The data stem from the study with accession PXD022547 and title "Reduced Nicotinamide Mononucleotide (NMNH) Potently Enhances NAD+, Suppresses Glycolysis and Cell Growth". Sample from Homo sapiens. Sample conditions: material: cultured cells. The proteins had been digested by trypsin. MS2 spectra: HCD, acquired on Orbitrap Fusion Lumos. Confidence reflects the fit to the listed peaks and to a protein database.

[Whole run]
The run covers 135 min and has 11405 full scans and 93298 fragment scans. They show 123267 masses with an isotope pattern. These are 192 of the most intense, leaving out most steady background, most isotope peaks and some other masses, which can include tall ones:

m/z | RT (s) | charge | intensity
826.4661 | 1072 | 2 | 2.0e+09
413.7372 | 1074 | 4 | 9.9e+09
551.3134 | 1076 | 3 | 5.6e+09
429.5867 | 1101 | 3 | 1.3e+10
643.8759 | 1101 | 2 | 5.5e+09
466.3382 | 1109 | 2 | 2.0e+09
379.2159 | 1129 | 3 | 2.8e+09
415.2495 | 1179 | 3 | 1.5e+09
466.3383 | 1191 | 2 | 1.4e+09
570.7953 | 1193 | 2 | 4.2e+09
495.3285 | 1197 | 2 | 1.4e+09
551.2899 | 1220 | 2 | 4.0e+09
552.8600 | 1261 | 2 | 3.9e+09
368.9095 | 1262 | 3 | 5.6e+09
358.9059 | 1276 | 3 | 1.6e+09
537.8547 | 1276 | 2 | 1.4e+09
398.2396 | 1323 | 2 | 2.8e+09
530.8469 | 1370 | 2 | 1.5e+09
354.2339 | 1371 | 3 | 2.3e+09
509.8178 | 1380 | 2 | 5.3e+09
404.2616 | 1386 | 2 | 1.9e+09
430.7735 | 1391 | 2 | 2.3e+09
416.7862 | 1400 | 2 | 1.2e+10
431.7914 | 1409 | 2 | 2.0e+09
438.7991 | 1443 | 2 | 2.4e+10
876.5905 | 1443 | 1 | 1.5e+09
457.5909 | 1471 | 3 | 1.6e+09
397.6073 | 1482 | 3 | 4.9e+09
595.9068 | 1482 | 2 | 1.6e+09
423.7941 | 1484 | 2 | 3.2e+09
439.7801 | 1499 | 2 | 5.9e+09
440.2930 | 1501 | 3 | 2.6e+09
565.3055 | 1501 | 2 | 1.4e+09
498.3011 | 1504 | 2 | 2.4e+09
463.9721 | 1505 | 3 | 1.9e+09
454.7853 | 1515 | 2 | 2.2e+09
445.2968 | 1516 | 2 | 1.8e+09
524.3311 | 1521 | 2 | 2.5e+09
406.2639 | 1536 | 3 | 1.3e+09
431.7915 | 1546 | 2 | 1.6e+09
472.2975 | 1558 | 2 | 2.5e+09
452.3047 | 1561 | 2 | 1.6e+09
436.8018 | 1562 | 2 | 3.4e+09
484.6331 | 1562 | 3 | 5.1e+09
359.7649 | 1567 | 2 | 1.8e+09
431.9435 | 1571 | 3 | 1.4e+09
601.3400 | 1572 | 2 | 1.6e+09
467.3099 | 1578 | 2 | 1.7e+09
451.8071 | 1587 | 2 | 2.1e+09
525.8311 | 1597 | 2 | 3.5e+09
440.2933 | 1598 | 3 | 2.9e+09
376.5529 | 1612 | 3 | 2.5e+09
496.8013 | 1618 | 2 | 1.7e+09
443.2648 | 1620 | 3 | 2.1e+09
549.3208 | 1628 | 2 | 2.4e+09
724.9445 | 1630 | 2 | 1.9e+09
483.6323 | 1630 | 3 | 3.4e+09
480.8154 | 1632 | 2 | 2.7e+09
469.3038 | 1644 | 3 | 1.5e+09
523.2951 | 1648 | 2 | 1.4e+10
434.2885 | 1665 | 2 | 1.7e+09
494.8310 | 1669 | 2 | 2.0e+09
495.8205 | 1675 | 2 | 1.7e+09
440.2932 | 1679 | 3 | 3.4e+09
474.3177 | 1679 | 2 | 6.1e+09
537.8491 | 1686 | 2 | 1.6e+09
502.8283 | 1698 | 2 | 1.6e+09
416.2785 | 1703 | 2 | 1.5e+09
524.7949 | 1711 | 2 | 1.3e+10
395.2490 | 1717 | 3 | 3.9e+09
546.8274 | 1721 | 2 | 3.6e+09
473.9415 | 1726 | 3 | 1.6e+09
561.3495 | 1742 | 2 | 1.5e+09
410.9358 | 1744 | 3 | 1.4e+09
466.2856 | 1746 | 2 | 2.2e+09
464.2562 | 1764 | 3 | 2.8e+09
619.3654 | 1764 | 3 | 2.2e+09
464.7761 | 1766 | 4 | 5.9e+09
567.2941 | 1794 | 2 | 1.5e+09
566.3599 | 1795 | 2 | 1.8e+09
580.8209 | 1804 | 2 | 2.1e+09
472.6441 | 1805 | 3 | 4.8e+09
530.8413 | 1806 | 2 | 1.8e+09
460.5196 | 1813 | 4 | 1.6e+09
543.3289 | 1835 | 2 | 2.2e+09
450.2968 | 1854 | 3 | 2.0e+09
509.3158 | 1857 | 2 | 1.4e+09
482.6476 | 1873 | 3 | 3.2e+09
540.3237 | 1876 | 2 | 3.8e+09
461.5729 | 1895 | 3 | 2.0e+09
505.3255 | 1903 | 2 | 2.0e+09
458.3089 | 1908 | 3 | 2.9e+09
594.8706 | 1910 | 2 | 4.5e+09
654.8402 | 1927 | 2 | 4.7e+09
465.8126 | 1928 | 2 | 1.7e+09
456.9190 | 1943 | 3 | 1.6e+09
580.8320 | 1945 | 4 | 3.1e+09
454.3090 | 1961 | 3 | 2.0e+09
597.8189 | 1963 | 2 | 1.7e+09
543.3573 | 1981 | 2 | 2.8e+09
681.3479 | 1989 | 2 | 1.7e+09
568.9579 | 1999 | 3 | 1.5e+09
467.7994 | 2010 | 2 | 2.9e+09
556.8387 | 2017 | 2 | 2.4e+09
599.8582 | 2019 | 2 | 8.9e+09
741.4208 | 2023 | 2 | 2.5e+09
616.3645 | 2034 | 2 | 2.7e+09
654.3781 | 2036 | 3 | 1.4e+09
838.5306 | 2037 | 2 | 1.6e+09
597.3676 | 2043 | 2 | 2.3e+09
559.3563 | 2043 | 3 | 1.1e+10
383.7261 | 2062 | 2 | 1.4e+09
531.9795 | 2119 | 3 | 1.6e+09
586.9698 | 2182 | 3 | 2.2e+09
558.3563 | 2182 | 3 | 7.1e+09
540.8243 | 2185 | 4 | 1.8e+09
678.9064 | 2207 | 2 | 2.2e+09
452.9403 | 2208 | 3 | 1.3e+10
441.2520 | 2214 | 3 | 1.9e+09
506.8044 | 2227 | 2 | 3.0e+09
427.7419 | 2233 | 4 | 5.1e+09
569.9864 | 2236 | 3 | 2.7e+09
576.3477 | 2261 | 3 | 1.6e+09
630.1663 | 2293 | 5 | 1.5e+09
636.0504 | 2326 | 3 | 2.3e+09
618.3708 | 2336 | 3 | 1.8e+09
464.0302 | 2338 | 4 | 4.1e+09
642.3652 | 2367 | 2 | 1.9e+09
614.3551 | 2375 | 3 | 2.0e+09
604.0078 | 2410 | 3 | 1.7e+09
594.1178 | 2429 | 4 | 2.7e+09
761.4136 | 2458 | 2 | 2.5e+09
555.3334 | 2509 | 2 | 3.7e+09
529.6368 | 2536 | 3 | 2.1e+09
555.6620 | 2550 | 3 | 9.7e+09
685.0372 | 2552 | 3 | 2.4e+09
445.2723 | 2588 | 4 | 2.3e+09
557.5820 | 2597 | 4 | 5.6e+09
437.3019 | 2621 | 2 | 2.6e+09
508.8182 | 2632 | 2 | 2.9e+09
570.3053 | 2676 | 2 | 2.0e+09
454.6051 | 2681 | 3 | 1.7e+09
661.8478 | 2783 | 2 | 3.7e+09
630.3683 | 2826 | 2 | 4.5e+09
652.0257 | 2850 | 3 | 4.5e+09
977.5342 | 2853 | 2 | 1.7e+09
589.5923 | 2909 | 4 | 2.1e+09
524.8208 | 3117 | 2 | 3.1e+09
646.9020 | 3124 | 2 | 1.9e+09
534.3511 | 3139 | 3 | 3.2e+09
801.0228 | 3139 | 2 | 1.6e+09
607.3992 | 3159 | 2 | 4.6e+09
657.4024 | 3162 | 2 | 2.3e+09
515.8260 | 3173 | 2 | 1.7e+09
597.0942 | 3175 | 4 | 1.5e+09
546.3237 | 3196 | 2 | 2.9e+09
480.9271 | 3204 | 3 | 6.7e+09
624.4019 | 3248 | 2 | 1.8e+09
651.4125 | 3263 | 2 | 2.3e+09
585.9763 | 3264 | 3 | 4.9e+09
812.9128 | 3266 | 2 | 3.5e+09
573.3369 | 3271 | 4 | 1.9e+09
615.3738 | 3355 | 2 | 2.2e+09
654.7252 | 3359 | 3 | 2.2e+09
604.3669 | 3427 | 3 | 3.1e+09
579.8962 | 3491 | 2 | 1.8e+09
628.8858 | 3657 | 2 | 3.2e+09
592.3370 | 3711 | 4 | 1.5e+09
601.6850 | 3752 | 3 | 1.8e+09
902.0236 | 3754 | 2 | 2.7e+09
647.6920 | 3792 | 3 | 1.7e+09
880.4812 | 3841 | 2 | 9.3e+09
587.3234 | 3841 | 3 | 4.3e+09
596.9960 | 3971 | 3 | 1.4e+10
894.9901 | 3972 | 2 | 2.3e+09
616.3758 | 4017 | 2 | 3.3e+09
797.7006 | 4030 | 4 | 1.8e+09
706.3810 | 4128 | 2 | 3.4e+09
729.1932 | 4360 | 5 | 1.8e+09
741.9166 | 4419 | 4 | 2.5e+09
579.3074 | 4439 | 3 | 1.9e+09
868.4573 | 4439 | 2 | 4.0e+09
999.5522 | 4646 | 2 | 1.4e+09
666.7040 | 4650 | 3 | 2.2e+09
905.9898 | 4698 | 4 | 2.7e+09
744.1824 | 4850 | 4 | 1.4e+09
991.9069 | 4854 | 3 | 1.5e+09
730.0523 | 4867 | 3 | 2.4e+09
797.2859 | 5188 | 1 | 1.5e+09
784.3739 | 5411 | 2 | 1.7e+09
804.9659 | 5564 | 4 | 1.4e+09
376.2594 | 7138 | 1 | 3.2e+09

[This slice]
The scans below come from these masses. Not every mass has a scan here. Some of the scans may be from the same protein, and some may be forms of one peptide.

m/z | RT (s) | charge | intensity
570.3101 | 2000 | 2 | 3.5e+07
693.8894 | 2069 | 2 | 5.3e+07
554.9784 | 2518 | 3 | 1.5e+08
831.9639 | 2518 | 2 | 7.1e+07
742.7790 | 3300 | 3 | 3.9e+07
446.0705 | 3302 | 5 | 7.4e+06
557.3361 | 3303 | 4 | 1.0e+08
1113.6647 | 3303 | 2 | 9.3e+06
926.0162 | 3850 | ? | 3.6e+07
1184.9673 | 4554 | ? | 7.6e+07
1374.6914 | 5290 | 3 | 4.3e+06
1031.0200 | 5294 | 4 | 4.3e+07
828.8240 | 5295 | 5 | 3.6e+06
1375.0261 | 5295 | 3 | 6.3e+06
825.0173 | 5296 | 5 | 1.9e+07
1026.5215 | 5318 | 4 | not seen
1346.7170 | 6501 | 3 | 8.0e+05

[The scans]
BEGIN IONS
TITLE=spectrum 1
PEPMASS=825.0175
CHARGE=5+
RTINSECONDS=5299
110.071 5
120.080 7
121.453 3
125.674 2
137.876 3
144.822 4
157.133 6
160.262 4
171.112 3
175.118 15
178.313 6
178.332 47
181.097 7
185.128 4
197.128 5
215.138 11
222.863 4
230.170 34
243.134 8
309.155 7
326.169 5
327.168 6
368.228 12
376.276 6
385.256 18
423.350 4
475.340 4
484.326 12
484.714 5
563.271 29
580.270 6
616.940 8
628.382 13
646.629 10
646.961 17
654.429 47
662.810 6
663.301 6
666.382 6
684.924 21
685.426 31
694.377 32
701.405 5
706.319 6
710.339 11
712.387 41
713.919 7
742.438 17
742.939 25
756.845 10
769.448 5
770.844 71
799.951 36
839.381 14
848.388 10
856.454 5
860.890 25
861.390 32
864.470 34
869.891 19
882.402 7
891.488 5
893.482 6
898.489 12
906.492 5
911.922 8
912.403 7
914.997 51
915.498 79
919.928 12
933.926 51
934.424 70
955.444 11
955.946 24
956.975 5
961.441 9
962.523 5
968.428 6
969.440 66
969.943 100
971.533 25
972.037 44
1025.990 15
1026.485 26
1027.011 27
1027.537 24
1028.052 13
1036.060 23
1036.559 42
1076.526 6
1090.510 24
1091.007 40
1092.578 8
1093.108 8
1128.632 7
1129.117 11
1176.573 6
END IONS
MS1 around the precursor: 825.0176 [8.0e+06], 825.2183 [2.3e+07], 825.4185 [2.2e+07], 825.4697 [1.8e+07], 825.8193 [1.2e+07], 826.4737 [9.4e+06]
Leading candidate: (tmt)-SMDFEEAERSEPTQALELTEDDIK(tmt)EDGIVPLR, probability 99%
Protein: Thioredoxin-like protein 1 (TXNL1, O43396)
Ions assigned:
mz,ion
120.08,imm F
157.13,internal AL-28
171.11,internal GI
175.12,y1
185.13,internal AL
197.13,internal VP
215.14,internal LT
230.17,tag ion
243.13,internal LE
309.16,internal PTQ-18
327.17,internal PTQ
368.23,y3-17
385.26,y3
484.33,y4
563.27,b3
628.38,y9^2
654.43,y6
662.81,b9^2
684.92,y10^2
685.43,y10^2 13C
701.41,internal DDIK(tmt)
706.32,b10^2
710.34,b4
742.44,y11^2
742.94,y11^2 13C
769.45,y7
770.84,b11^2
799.95,y12^2
839.38,b5
860.89,b13-18^2
861.39,b13-17^2
864.47,y13^2
869.89,b13^2
898.49,y8
906.49,y14-17^2
915.00,y14^2
915.50,y14^2 13C
933.93,b14^2
934.42,b14^2 13C
962.52,y15-18^2
968.43,b6
969.44,b15^2
969.94,b15^2 13C
971.53,y15^2
972.04,y15^2 13C
1025.99,b16^2
1026.49,b16^2 13C
1027.54,y16-17^2
1036.06,y16^2
1036.56,y16^2 13C
1090.51,b17^2
1091.01,b17^2 13C

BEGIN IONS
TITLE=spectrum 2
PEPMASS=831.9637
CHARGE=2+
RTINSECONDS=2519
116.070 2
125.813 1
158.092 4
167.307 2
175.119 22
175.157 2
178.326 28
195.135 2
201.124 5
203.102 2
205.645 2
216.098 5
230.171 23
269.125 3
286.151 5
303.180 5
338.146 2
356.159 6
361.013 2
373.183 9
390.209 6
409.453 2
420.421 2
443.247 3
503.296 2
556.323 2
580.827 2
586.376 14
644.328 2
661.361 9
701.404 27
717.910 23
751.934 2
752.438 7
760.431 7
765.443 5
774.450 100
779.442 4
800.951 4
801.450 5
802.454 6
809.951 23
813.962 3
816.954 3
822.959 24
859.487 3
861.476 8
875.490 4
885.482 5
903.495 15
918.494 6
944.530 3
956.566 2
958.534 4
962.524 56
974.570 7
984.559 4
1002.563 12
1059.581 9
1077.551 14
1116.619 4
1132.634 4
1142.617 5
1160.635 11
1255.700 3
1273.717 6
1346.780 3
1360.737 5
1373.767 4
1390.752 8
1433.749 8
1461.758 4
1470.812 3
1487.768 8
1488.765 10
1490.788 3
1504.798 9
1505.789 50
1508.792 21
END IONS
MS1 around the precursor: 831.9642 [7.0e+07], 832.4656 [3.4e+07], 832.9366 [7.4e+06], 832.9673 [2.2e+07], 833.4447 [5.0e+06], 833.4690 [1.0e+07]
Leading candidate: DIK(tmt)DTTVGTLSQR, probability 99%
Protein: 26S proteasome non-ATPase regulatory subunit 7 (PSMD7, P51665)
Ions assigned:
mz,ion
158.09,y1-17
175.12,y1
201.12,a2
203.10,internal TT
216.10,internal SQ
230.17,tag ion
286.15,y2-17
303.18,y2
373.18,y3-17
390.21,y3
443.25,b6-18^2
503.30,y4
580.83,b9^2
586.38,b3
644.33,y6-17
661.36,y6
701.40,b4
717.91,y11^2
760.43,y7
765.44,y12-18^2
774.45,y12^2
802.45,b5
822.96,precursor-18^2
861.48,y8
885.48,b6-18
903.50,b6
962.52,y9
974.57,a7
984.56,b7-18
1002.56,b7
1059.58,b8
1077.55,y10
1132.63,a9
1142.62,b9-18
1160.64,b9
1255.70,b10-18
1273.72,b10
1360.74,b11
1470.81,b12-18

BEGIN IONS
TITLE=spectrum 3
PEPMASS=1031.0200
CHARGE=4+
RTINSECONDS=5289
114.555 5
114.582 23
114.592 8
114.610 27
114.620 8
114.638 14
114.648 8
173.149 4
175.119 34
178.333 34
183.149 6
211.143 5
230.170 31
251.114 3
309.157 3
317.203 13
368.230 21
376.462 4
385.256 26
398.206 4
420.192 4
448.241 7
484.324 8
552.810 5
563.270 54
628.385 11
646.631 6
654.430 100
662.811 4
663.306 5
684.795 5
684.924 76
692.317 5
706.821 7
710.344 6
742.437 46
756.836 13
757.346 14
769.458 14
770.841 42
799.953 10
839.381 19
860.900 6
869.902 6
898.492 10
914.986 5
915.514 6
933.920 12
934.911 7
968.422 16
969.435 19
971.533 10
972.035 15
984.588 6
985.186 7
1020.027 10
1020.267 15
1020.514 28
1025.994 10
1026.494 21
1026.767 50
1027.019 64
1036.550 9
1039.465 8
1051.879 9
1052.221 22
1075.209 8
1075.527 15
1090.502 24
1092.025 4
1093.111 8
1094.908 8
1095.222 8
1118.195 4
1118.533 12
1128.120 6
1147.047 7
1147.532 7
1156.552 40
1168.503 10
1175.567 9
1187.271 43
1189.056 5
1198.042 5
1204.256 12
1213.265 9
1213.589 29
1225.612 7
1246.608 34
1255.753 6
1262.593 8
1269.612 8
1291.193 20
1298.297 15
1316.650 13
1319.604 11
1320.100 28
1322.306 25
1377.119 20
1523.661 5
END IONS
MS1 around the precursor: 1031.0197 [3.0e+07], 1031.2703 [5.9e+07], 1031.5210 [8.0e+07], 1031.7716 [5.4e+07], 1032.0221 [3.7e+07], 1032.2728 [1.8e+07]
The same neutral mass as scan 1, in a different charge state and at about the same time. Recurring here: scan 1's y7, y8, y9^2, y10^2, y11^2, y12^2, y14^2 and y15^2.
Leading candidate: (tmt)-SMDFEEAERSEPTQALELTEDDIK(tmt)EDGIVPLR, probability 99%
Protein: Thioredoxin-like protein 1 (TXNL1, O43396)
Ions assigned:
mz,ion
175.12,y1
183.15,internal PL-28
211.14,internal PL
230.17,tag ion
317.20,b1
368.23,y3-17
385.26,y3
398.21,internal PTQA
448.24,b2
484.32,y4
563.27,b3
628.39,y9^2
654.43,y6
662.81,b9^2
684.92,y10^2
692.32,b4-18
710.34,b4
742.44,y11^2
769.46,y7
770.84,b11^2
799.95,y12^2
839.38,b5
860.90,b13-18^2
869.90,b13^2
898.49,y8
914.99,y14^2
933.92,b14^2
968.42,b6
969.44,b15^2
971.53,y15^2
972.04,y15^2 13C
985.19,y24^3
1025.99,b16^2
1026.49,b16^2 13C
1026.77,precursor-17^4
1027.02,precursor-17^4 13C
1039.47,b7
1051.88,y26^3
1052.22,y26^3 13C
1075.21,b24^3
1090.50,b17^2
1094.91,y27^3
1118.20,b25^3
1118.53,b25^3 13C
1128.12,y18^2
1147.05,b18^2
1156.55,b26^3
1168.50,b8
1175.57,b27^3
1189.06,b19-17^2
1213.27,b28^3
1255.75,y9
1291.19,y21^2
1319.60,b21^2
1320.10,b21^2 13C
1377.12,b22^2
1523.66,b11-17

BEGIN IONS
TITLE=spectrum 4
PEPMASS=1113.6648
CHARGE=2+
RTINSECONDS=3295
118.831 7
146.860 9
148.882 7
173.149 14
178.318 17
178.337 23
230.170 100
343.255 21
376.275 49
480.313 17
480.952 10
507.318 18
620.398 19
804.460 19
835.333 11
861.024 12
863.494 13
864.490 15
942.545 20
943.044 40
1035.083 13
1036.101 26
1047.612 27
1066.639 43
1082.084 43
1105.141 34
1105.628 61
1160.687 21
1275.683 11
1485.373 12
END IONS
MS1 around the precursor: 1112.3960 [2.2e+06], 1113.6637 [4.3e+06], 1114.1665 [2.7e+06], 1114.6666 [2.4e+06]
Leading candidate: (tmt)-LHK(tmt)NDIAINELMK(tmt), probability 99%
Protein: 26S proteasome non-ATPase regulatory subunit 7 (PSMD7, P51665)
Ions assigned:
mz,ion
230.17,tag ion
343.26,b1
376.28,y1
480.31,b2
507.32,y2
620.40,y3
863.49,y5
942.55,y12^2
943.04,y12^2 13C
1047.61,y7
1066.64,b5
1105.14,precursor-17^2
1160.69,y8

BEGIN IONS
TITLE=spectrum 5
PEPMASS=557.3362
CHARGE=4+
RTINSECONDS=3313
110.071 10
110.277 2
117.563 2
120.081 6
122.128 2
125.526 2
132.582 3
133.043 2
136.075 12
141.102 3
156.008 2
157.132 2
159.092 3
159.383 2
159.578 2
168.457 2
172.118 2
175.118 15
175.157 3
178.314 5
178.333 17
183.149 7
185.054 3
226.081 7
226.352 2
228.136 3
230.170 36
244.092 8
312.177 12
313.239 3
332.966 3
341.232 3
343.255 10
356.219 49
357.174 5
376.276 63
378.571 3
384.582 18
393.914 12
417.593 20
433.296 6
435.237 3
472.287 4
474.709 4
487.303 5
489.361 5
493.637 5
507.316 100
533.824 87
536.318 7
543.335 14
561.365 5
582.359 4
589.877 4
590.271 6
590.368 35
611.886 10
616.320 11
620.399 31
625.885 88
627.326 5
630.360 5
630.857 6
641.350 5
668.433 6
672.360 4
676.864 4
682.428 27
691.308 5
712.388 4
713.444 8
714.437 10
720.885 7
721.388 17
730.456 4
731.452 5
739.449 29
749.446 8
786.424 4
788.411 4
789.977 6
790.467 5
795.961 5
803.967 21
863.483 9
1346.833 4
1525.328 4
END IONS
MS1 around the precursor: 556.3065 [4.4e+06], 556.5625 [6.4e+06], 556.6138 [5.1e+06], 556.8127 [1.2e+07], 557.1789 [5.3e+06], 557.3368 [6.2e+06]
The same neutral mass as scan 4, at another charge and at about the same time. Recurring here: that scan's b1, y1, y2, y3 and y5.
Leading candidate: (tmt)-LHK(tmt)NDIAINELMK(tmt), probability 99%
Protein: 26S proteasome non-ATPase regulatory subunit 7 (PSMD7, P51665)
Ions assigned:
mz,ion
110.07,imm H
226.08,internal NE-18
228.14,internal IN
230.17,tag ion
244.09,internal NE
343.26,b1
356.22,b5^3
357.17,internal INE
376.28,y1
393.91,b6^3
417.59,b7^3
507.32,y2
533.82,b5^2
536.32,b10^3
590.37,b6^2
620.40,y3
625.89,b7^2
682.43,b8^2
739.45,b9^2
749.45,y4
803.97,b10^2
863.48,y5

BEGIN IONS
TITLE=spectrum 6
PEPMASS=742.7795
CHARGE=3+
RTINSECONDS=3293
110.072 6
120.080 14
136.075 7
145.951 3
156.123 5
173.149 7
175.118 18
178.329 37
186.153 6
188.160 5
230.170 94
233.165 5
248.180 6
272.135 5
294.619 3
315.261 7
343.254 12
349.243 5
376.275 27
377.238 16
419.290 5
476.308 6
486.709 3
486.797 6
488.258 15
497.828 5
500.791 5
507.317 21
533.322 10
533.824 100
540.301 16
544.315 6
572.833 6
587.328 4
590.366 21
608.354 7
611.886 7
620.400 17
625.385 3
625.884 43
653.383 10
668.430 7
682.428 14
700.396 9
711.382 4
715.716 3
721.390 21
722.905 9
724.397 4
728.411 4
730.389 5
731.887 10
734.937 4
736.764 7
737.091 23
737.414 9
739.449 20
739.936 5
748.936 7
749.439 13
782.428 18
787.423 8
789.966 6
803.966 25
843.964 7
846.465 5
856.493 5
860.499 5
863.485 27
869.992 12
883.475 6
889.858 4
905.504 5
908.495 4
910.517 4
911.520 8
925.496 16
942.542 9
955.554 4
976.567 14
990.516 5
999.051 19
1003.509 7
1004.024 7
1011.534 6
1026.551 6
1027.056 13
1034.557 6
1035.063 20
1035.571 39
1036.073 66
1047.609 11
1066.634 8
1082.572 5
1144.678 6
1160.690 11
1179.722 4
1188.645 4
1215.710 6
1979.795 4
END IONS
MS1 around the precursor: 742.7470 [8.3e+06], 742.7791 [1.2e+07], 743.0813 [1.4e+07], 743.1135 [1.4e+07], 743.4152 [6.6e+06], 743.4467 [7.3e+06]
Same neutral mass as scan 5, at another charge and at about the same time. Shared peaks include scan 5's b8^2, b9^2, b10^2, y1, y2, y3, y4 and y5.
Leading candidate: (tmt)-LHK(tmt)NDIAINELMK(tmt), probability 99%
Protein: 26S proteasome non-ATPase regulatory subunit 7 (PSMD7, P51665)
Ions assigned:
mz,ion
110.07,imm H
230.17,tag ion
315.26,a1
343.25,b1
376.28,y1
419.29,b3^2
476.31,b4^2
507.32,y2
533.82,b5^2
590.37,b6^2
620.40,y3
625.88,b7^2
682.43,b8^2
724.40,internal HK(tmt)ND
739.45,b9^2
749.44,y4
803.97,b10^2
846.47,y5-17
863.49,y5
942.54,y12^2
976.57,y6
1047.61,y7
1066.63,b5
1160.69,y8
1179.72,b6

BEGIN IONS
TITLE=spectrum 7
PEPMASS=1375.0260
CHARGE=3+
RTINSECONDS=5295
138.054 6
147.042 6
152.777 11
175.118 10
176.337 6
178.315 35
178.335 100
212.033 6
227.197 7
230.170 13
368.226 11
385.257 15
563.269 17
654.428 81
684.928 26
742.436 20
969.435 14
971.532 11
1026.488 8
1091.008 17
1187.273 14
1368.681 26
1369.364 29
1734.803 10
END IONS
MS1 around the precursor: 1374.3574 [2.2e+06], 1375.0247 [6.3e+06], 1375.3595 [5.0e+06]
Leading candidate: (tmt)-SMDFEEAERSEPTQALELTEDDIK(tmt)EDGIVPLR selected as M+2, probability 90%
Protein: Thioredoxin-like protein 1 (TXNL1, O43396)
Ions assigned:
mz,ion
175.12,y1
230.17,tag ion
368.23,y3-17
385.26,y3
563.27,b3
654.43,y6
684.93,y10^2
742.44,y11^2
969.44,b15^2
971.53,y15^2
1368.68,precursor-17^3

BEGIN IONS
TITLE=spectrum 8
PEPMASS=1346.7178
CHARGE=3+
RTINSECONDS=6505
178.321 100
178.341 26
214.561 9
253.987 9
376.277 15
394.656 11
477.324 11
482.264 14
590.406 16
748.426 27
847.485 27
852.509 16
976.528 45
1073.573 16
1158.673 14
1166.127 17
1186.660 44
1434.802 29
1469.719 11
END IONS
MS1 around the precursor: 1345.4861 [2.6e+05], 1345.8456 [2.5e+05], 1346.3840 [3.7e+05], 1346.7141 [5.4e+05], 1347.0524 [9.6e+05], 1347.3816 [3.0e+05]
Leading candidate: (tmt)-ANYGLVEPIPFEFPPTSVQWTPETLAAFDLTK(tmt) selected as M+1, probability 90%
Protein: BRO1 domain-containing protein BROX (BROX, Q5VW32)
Ions assigned:
mz,ion
376.28,y1
477.32,y2
482.26,internal PPTSV
590.41,y3
748.43,b5
847.49,b6
852.51,y5
976.53,b7
1073.57,b8
1158.67,a9
1166.13,y19^2
1186.66,b9
1434.80,y11

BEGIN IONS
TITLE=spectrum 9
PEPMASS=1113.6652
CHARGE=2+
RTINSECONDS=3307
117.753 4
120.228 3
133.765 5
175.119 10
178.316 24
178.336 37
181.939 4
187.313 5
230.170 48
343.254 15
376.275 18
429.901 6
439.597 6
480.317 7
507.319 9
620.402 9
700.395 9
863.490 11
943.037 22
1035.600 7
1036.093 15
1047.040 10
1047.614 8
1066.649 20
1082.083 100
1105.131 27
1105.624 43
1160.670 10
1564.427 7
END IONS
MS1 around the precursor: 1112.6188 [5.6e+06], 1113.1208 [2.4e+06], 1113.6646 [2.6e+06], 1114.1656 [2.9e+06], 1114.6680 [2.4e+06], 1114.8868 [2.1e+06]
Same neutral mass as scan 5, in a different charge state and at about the same time. Shared peaks include that scan's b1, y1, y2, y3 and y5.
Leading candidate: (tmt)-LHK(tmt)NDIAINELMK(tmt), probability 99%
Protein: 26S proteasome non-ATPase regulatory subunit 7 (PSMD7, P51665)
Ions assigned:
mz,ion
230.17,tag ion
343.25,b1
376.28,y1
480.32,b2
507.32,y2
620.40,y3
863.49,y5
1047.61,y7
1066.65,b5

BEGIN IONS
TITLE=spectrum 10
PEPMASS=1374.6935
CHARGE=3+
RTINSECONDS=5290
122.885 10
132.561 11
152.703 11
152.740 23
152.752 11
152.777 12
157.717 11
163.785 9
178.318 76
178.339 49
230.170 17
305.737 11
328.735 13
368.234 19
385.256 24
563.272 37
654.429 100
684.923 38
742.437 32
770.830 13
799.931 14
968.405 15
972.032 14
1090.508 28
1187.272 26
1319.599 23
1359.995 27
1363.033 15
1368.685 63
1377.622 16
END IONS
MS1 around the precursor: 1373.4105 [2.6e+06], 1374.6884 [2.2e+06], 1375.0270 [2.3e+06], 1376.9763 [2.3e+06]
Leading candidate: (tmt)-SMDFEEAERSEPTQALELTEDDIK(tmt)EDGIVPLR selected as M+1, probability 90%
Protein: Thioredoxin-like protein 1 (TXNL1, O43396)
Ions assigned:
mz,ion
230.17,tag ion
368.23,y3-17
385.26,y3
563.27,b3
654.43,y6
684.92,y10^2
742.44,y11^2
770.83,b11^2
968.41,b6
1090.51,b17^2
1319.60,b21^2
1368.69,precursor-17^3

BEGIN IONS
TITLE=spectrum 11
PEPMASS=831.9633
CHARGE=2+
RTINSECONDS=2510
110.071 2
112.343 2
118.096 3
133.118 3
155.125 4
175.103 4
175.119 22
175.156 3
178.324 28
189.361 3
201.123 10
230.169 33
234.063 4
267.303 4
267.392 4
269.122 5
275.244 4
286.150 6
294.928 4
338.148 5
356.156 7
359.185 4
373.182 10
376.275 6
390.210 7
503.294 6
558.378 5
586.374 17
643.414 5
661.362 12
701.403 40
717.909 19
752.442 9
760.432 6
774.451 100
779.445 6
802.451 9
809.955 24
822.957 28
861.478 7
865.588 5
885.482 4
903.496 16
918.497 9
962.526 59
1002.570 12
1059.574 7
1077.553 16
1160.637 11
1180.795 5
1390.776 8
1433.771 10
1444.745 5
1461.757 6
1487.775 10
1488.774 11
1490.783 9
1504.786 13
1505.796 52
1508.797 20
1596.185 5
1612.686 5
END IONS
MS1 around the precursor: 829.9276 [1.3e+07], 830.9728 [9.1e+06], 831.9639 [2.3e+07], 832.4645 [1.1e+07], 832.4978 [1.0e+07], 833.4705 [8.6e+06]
The same precursor as scan 2 and at about the same time. Shared peaks include that scan's y4, y6, y7, y8, y9, y10, y11^2 and y12^2.
Leading candidate: DIK(tmt)DTTVGTLSQR, probability 99%
Protein: 26S proteasome non-ATPase regulatory subunit 7 (PSMD7, P51665)
Ions assigned:
mz,ion
175.12,y1
201.12,a2
230.17,tag ion
286.15,y2-17
373.18,y3-17
390.21,y3
503.29,y4
558.38,a3
586.37,b3
661.36,y6
701.40,b4
717.91,y11^2
760.43,y7
774.45,y12^2
802.45,b5
822.96,precursor-18^2
861.48,y8
885.48,b6-18
903.50,b6
962.53,y9
1002.57,b7
1077.55,y10
1160.64,b9

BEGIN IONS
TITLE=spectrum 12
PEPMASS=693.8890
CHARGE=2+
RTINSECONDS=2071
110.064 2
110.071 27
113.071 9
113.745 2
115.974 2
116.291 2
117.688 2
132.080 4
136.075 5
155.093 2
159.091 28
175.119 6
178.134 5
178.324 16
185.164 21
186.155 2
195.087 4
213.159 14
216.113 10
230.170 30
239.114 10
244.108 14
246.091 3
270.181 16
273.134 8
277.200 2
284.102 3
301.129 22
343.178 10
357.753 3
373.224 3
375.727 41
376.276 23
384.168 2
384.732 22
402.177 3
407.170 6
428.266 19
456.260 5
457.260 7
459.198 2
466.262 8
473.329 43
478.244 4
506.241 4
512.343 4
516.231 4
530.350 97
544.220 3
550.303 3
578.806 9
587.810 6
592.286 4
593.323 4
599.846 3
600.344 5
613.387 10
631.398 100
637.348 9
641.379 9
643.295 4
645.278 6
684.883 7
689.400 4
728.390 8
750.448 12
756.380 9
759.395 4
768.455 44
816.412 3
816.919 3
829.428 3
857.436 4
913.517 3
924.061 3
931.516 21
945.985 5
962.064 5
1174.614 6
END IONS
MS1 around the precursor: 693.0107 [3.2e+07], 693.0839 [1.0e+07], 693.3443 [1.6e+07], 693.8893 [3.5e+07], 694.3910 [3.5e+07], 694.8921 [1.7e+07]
Leading candidate: IVGWYHTGPK(tmt), probability 99%
Protein: 26S proteasome non-ATPase regulatory subunit 7 (PSMD7, P51665)
Ions assigned:
mz,ion
110.07,imm H
136.08,imm Y
159.09,imm W
185.16,a2
213.16,b2
216.11,internal GW-28
230.17,tag ion
239.11,internal HT
244.11,internal GW
270.18,b3
273.13,internal YH-28
301.13,internal YH
343.18,internal VGW
375.73,y5-18^2
376.28,y1
384.17,internal YHT-18
384.73,y5^2
402.18,internal YHT
407.17,internal GWY
428.27,a4
456.26,b4
457.26,y6-18^2
459.20,internal YHTG
466.26,y6^2
473.33,y2
506.24,internal VGWY
530.35,y3
550.30,y7-18^2
578.81,y8-18^2
587.81,y8^2
613.39,y4-18
631.40,y4
637.35,y9^2
684.88,precursor-18^2
728.39,a6
750.45,y5-18
756.38,b6
768.46,y5
857.44,b7
913.52,y6-18
931.52,y6
1174.61,y8

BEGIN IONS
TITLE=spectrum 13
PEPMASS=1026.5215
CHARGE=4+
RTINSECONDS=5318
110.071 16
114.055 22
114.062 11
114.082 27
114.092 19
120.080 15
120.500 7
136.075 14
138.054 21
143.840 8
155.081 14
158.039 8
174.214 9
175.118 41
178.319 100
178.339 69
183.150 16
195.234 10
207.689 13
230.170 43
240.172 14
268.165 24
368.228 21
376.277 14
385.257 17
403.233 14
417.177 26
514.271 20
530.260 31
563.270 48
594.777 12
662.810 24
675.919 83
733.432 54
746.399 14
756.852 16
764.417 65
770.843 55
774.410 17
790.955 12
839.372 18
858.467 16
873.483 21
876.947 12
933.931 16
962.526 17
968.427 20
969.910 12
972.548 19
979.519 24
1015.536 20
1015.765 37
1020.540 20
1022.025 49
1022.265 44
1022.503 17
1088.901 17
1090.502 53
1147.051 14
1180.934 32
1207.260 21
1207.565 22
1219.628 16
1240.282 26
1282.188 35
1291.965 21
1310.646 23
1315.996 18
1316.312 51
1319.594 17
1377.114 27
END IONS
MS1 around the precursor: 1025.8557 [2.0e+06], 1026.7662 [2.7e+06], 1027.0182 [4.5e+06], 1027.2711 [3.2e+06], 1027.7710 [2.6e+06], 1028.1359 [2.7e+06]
Leading candidate: (tmt)-SMDFEEAERSEPTQALELTEDDIK(tmt)ED(-h2o)GIVPLR, probability 30% or (tmt)-SMDFEEAERSEPTQALELTEDDIK(tmt)E(-h2o)DGIVPLR, probability 5%
The doubt is over which residue is modified.
Protein: Thioredoxin-like protein 1 (TXNL1, O43396), if the peptide is right
Ions assigned (top candidate):
mz,ion
120.08,imm F
175.12,y1
230.17,tag ion
368.23,y3-17
385.26,y3
563.27,b3
662.81,b9^2
675.92,y10^2
733.43,y11^2
746.40,y18^3
770.84,b11^2
790.96,y12^2
839.37,b5
933.93,b14^2
962.53,y15^2
968.43,b6
1022.03,precursor-18^4
1022.27,precursor-17^4
1088.90,y27^3
1090.50,b17^2
1147.05,b18^2
1180.93,y29^3
1207.26,b28^3
1240.28,b29^3
1282.19,y21^2
1319.59,b21^2
1377.11,b22^2

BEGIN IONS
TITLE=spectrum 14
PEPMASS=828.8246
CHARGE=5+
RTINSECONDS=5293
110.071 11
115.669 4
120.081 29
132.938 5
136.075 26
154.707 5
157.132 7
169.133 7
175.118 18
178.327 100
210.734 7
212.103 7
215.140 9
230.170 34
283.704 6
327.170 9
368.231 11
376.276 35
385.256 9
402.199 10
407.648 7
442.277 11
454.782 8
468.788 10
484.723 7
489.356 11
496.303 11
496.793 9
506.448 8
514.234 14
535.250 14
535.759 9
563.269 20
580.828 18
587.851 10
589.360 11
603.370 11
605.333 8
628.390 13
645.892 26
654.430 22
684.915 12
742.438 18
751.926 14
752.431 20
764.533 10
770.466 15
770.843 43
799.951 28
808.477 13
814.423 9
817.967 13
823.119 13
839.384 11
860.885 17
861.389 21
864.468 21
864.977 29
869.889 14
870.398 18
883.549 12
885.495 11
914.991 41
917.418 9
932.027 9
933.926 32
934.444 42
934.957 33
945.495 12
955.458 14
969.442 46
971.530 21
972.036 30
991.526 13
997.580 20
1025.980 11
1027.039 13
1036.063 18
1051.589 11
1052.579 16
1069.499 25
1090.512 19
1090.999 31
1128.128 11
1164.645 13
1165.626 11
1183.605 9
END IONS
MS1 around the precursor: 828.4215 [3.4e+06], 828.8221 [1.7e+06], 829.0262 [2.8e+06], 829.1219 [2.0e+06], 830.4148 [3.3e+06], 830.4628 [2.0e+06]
Leading candidate: (tmt)-SMDFEEAERSEP(ox)TQALELTEDDIK(tmt)EDGIVPLR selected as M+3, probability 85%
Protein: Thioredoxin-like protein 1 (TXNL1, O43396)
Ions assigned:
mz,ion
120.08,imm F
175.12,y1
230.17,tag ion
368.23,y3-17
385.26,y3
563.27,b3
628.39,y9^2
654.43,y6
684.92,y10^2
742.44,y11^2
752.43,y18^3
770.84,b11^2
799.95,y12^2
839.38,b5
864.47,y13^2
864.98,y13^2 13C
914.99,y14^2
971.53,y15^2
972.04,y15^2 13C
1027.04,y16-18^2
1036.06,y16^2
1128.13,y18^2

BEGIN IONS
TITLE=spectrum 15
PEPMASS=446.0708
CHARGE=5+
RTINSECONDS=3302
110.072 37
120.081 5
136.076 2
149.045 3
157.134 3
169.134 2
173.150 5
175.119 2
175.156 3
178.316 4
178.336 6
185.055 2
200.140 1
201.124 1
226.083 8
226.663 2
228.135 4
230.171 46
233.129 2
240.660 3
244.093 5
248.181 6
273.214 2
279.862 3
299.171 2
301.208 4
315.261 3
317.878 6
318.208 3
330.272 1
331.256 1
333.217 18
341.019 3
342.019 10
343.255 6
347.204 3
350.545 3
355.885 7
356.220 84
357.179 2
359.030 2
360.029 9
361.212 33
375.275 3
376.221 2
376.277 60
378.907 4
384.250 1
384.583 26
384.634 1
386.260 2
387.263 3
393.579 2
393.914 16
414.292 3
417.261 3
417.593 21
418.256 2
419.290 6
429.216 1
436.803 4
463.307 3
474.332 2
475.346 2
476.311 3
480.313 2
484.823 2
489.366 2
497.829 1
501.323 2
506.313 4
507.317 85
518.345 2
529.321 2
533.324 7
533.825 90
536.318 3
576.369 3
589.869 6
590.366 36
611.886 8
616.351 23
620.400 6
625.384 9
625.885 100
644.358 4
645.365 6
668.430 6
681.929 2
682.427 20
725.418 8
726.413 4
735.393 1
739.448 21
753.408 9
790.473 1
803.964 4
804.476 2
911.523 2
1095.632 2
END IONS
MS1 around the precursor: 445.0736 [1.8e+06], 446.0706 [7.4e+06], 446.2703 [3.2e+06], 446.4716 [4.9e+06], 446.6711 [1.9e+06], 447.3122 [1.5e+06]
The same neutral mass as scan 6, at another charge and at about the same time. The peaks in common include that scan's b6^2, b7^2, b8^2, b9^2, b10^2, y1, y2 and y3.
Leading candidate: (tmt)-LHK(tmt)NDIAINELMK(tmt), probability 99%
Protein: 26S proteasome non-ATPase regulatory subunit 7 (PSMD7, P51665)
Ions assigned:
mz,ion
110.07,imm H
200.14,internal IN-28
226.08,internal NE-18
228.14,internal IN
230.17,tag ion
240.66,b2^2
244.09,internal NE
279.86,b3^3
299.17,internal AIN
315.26,a1
317.88,b4^3
343.26,b1
356.22,b5^3
357.18,internal INE
376.28,y1
393.91,b6^3
417.59,b7^3
419.29,b3^2
476.31,b4^2
480.31,b2
507.32,y2
533.83,b5^2
536.32,b10^3
590.37,b6^2
620.40,y3
625.89,b7^2
682.43,b8^2
739.45,b9^2
803.96,b10^2

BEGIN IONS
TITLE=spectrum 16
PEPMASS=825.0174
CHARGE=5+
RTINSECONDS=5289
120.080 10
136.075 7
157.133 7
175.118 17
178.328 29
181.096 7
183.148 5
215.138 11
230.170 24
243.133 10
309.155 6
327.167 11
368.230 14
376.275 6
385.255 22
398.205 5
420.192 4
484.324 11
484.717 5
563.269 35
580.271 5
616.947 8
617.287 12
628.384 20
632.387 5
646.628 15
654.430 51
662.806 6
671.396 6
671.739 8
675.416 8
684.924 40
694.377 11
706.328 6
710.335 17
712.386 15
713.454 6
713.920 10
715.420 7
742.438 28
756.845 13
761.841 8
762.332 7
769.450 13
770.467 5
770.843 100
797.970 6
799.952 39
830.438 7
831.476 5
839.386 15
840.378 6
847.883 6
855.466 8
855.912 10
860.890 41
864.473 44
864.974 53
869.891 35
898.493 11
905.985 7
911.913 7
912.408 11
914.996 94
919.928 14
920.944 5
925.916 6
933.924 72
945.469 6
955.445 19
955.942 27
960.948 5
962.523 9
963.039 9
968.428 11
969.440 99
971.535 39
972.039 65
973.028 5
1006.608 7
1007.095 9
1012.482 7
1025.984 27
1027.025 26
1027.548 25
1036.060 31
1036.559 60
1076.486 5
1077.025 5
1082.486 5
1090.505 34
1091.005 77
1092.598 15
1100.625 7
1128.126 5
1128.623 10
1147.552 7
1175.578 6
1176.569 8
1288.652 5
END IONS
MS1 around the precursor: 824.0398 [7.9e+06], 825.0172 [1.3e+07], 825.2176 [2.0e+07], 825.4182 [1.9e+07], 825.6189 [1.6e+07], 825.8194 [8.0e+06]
Same neutral mass as scan 3, at another charge and at about the same time. Shared peaks include scan 3's y8, y9^2, y10^2, y11^2, y12^2, y14^2, y15^2 and y18^2.
Leading candidate: (tmt)-SMDFEEAERSEPTQALELTEDDIK(tmt)EDGIVPLR, probability 99%
Protein: Thioredoxin-like protein 1 (TXNL1, O43396)
Ions assigned:
mz,ion
120.08,imm F
175.12,y1
215.14,internal LT
230.17,tag ion
243.13,internal LE
309.16,internal PTQ-18
327.17,internal PTQ
368.23,y3-17
385.26,y3
398.21,internal PTQA
484.32,y4
563.27,b3
628.38,y9^2
654.43,y6
662.81,b9^2
684.92,y10^2
706.33,b10^2
710.34,b4
715.42,internal DIK(tmt)E
742.44,y11^2
761.84,b11-18^2
762.33,b11-17^2
769.45,y7
770.84,b11^2
799.95,y12^2
839.39,b5
855.47,y13-18^2
860.89,b13-18^2
864.47,y13^2
864.97,y13^2 13C
869.89,b13^2
898.49,y8
905.99,y14-18^2
915.00,y14^2
933.92,b14^2
968.43,b6
969.44,b15^2
971.54,y15^2
972.04,y15^2 13C
1025.98,b16^2
1027.55,y16-17^2
1036.06,y16^2
1036.56,y16^2 13C
1090.51,b17^2
1091.01,b17^2 13C
1092.60,y17^2
1128.13,y18^2
1128.62,y18^2 13C

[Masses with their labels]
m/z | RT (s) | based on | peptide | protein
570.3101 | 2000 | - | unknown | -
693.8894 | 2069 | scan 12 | IVGWYHTGPK(tmt) | PSMD7
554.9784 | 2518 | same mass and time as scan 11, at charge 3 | DIK(tmt)DTTVGTLSQR | PSMD7
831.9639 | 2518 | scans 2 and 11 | DIK(tmt)DTTVGTLSQR | PSMD7
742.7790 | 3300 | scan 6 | (tmt)-LHK(tmt)NDIAINELMK(tmt) | PSMD7
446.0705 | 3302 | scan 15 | (tmt)-LHK(tmt)NDIAINELMK(tmt) | PSMD7
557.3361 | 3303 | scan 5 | (tmt)-LHK(tmt)NDIAINELMK(tmt) | PSMD7
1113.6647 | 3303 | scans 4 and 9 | (tmt)-LHK(tmt)NDIAINELMK(tmt) | PSMD7
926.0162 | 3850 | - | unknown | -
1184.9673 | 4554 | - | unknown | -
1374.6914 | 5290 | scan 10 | (tmt)-SMDFEEAERSEPTQALELTEDDIK(tmt)EDGIVPLR selected as M+1 | TXNL1
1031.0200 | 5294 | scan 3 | (tmt)-SMDFEEAERSEPTQALELTEDDIK(tmt)EDGIVPLR | TXNL1
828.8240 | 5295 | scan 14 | (tmt)-SMDFEEAERSEP(ox)TQALELTEDDIK(tmt)EDGIVPLR selected as M+3 | TXNL1
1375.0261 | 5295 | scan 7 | (tmt)-SMDFEEAERSEPTQALELTEDDIK(tmt)EDGIVPLR selected as M+2 | TXNL1
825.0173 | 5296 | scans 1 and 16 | (tmt)-SMDFEEAERSEPTQALELTEDDIK(tmt)EDGIVPLR | TXNL1
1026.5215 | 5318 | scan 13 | (tmt)-SMDFEEAERSEPTQALELTEDDIK(tmt)ED(-h2o)GIVPLR (only a guess) | TXNL1, if the peptide is right
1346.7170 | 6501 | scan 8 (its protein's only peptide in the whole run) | (tmt)-ANYGLVEPIPFEFPPTSVQWTPETLAAFDLTK(tmt) selected as M+1 | BROX (rests on one peptide)

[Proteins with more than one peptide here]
- Scans 2, 4, 5, 6, 9, 11, 12 and 15: 3 peptides of 26S proteasome non-ATPase regulatory subunit 7 (PSMD7, P51665). These scans cover residues 91-113 and 178-190 of its 324 residues.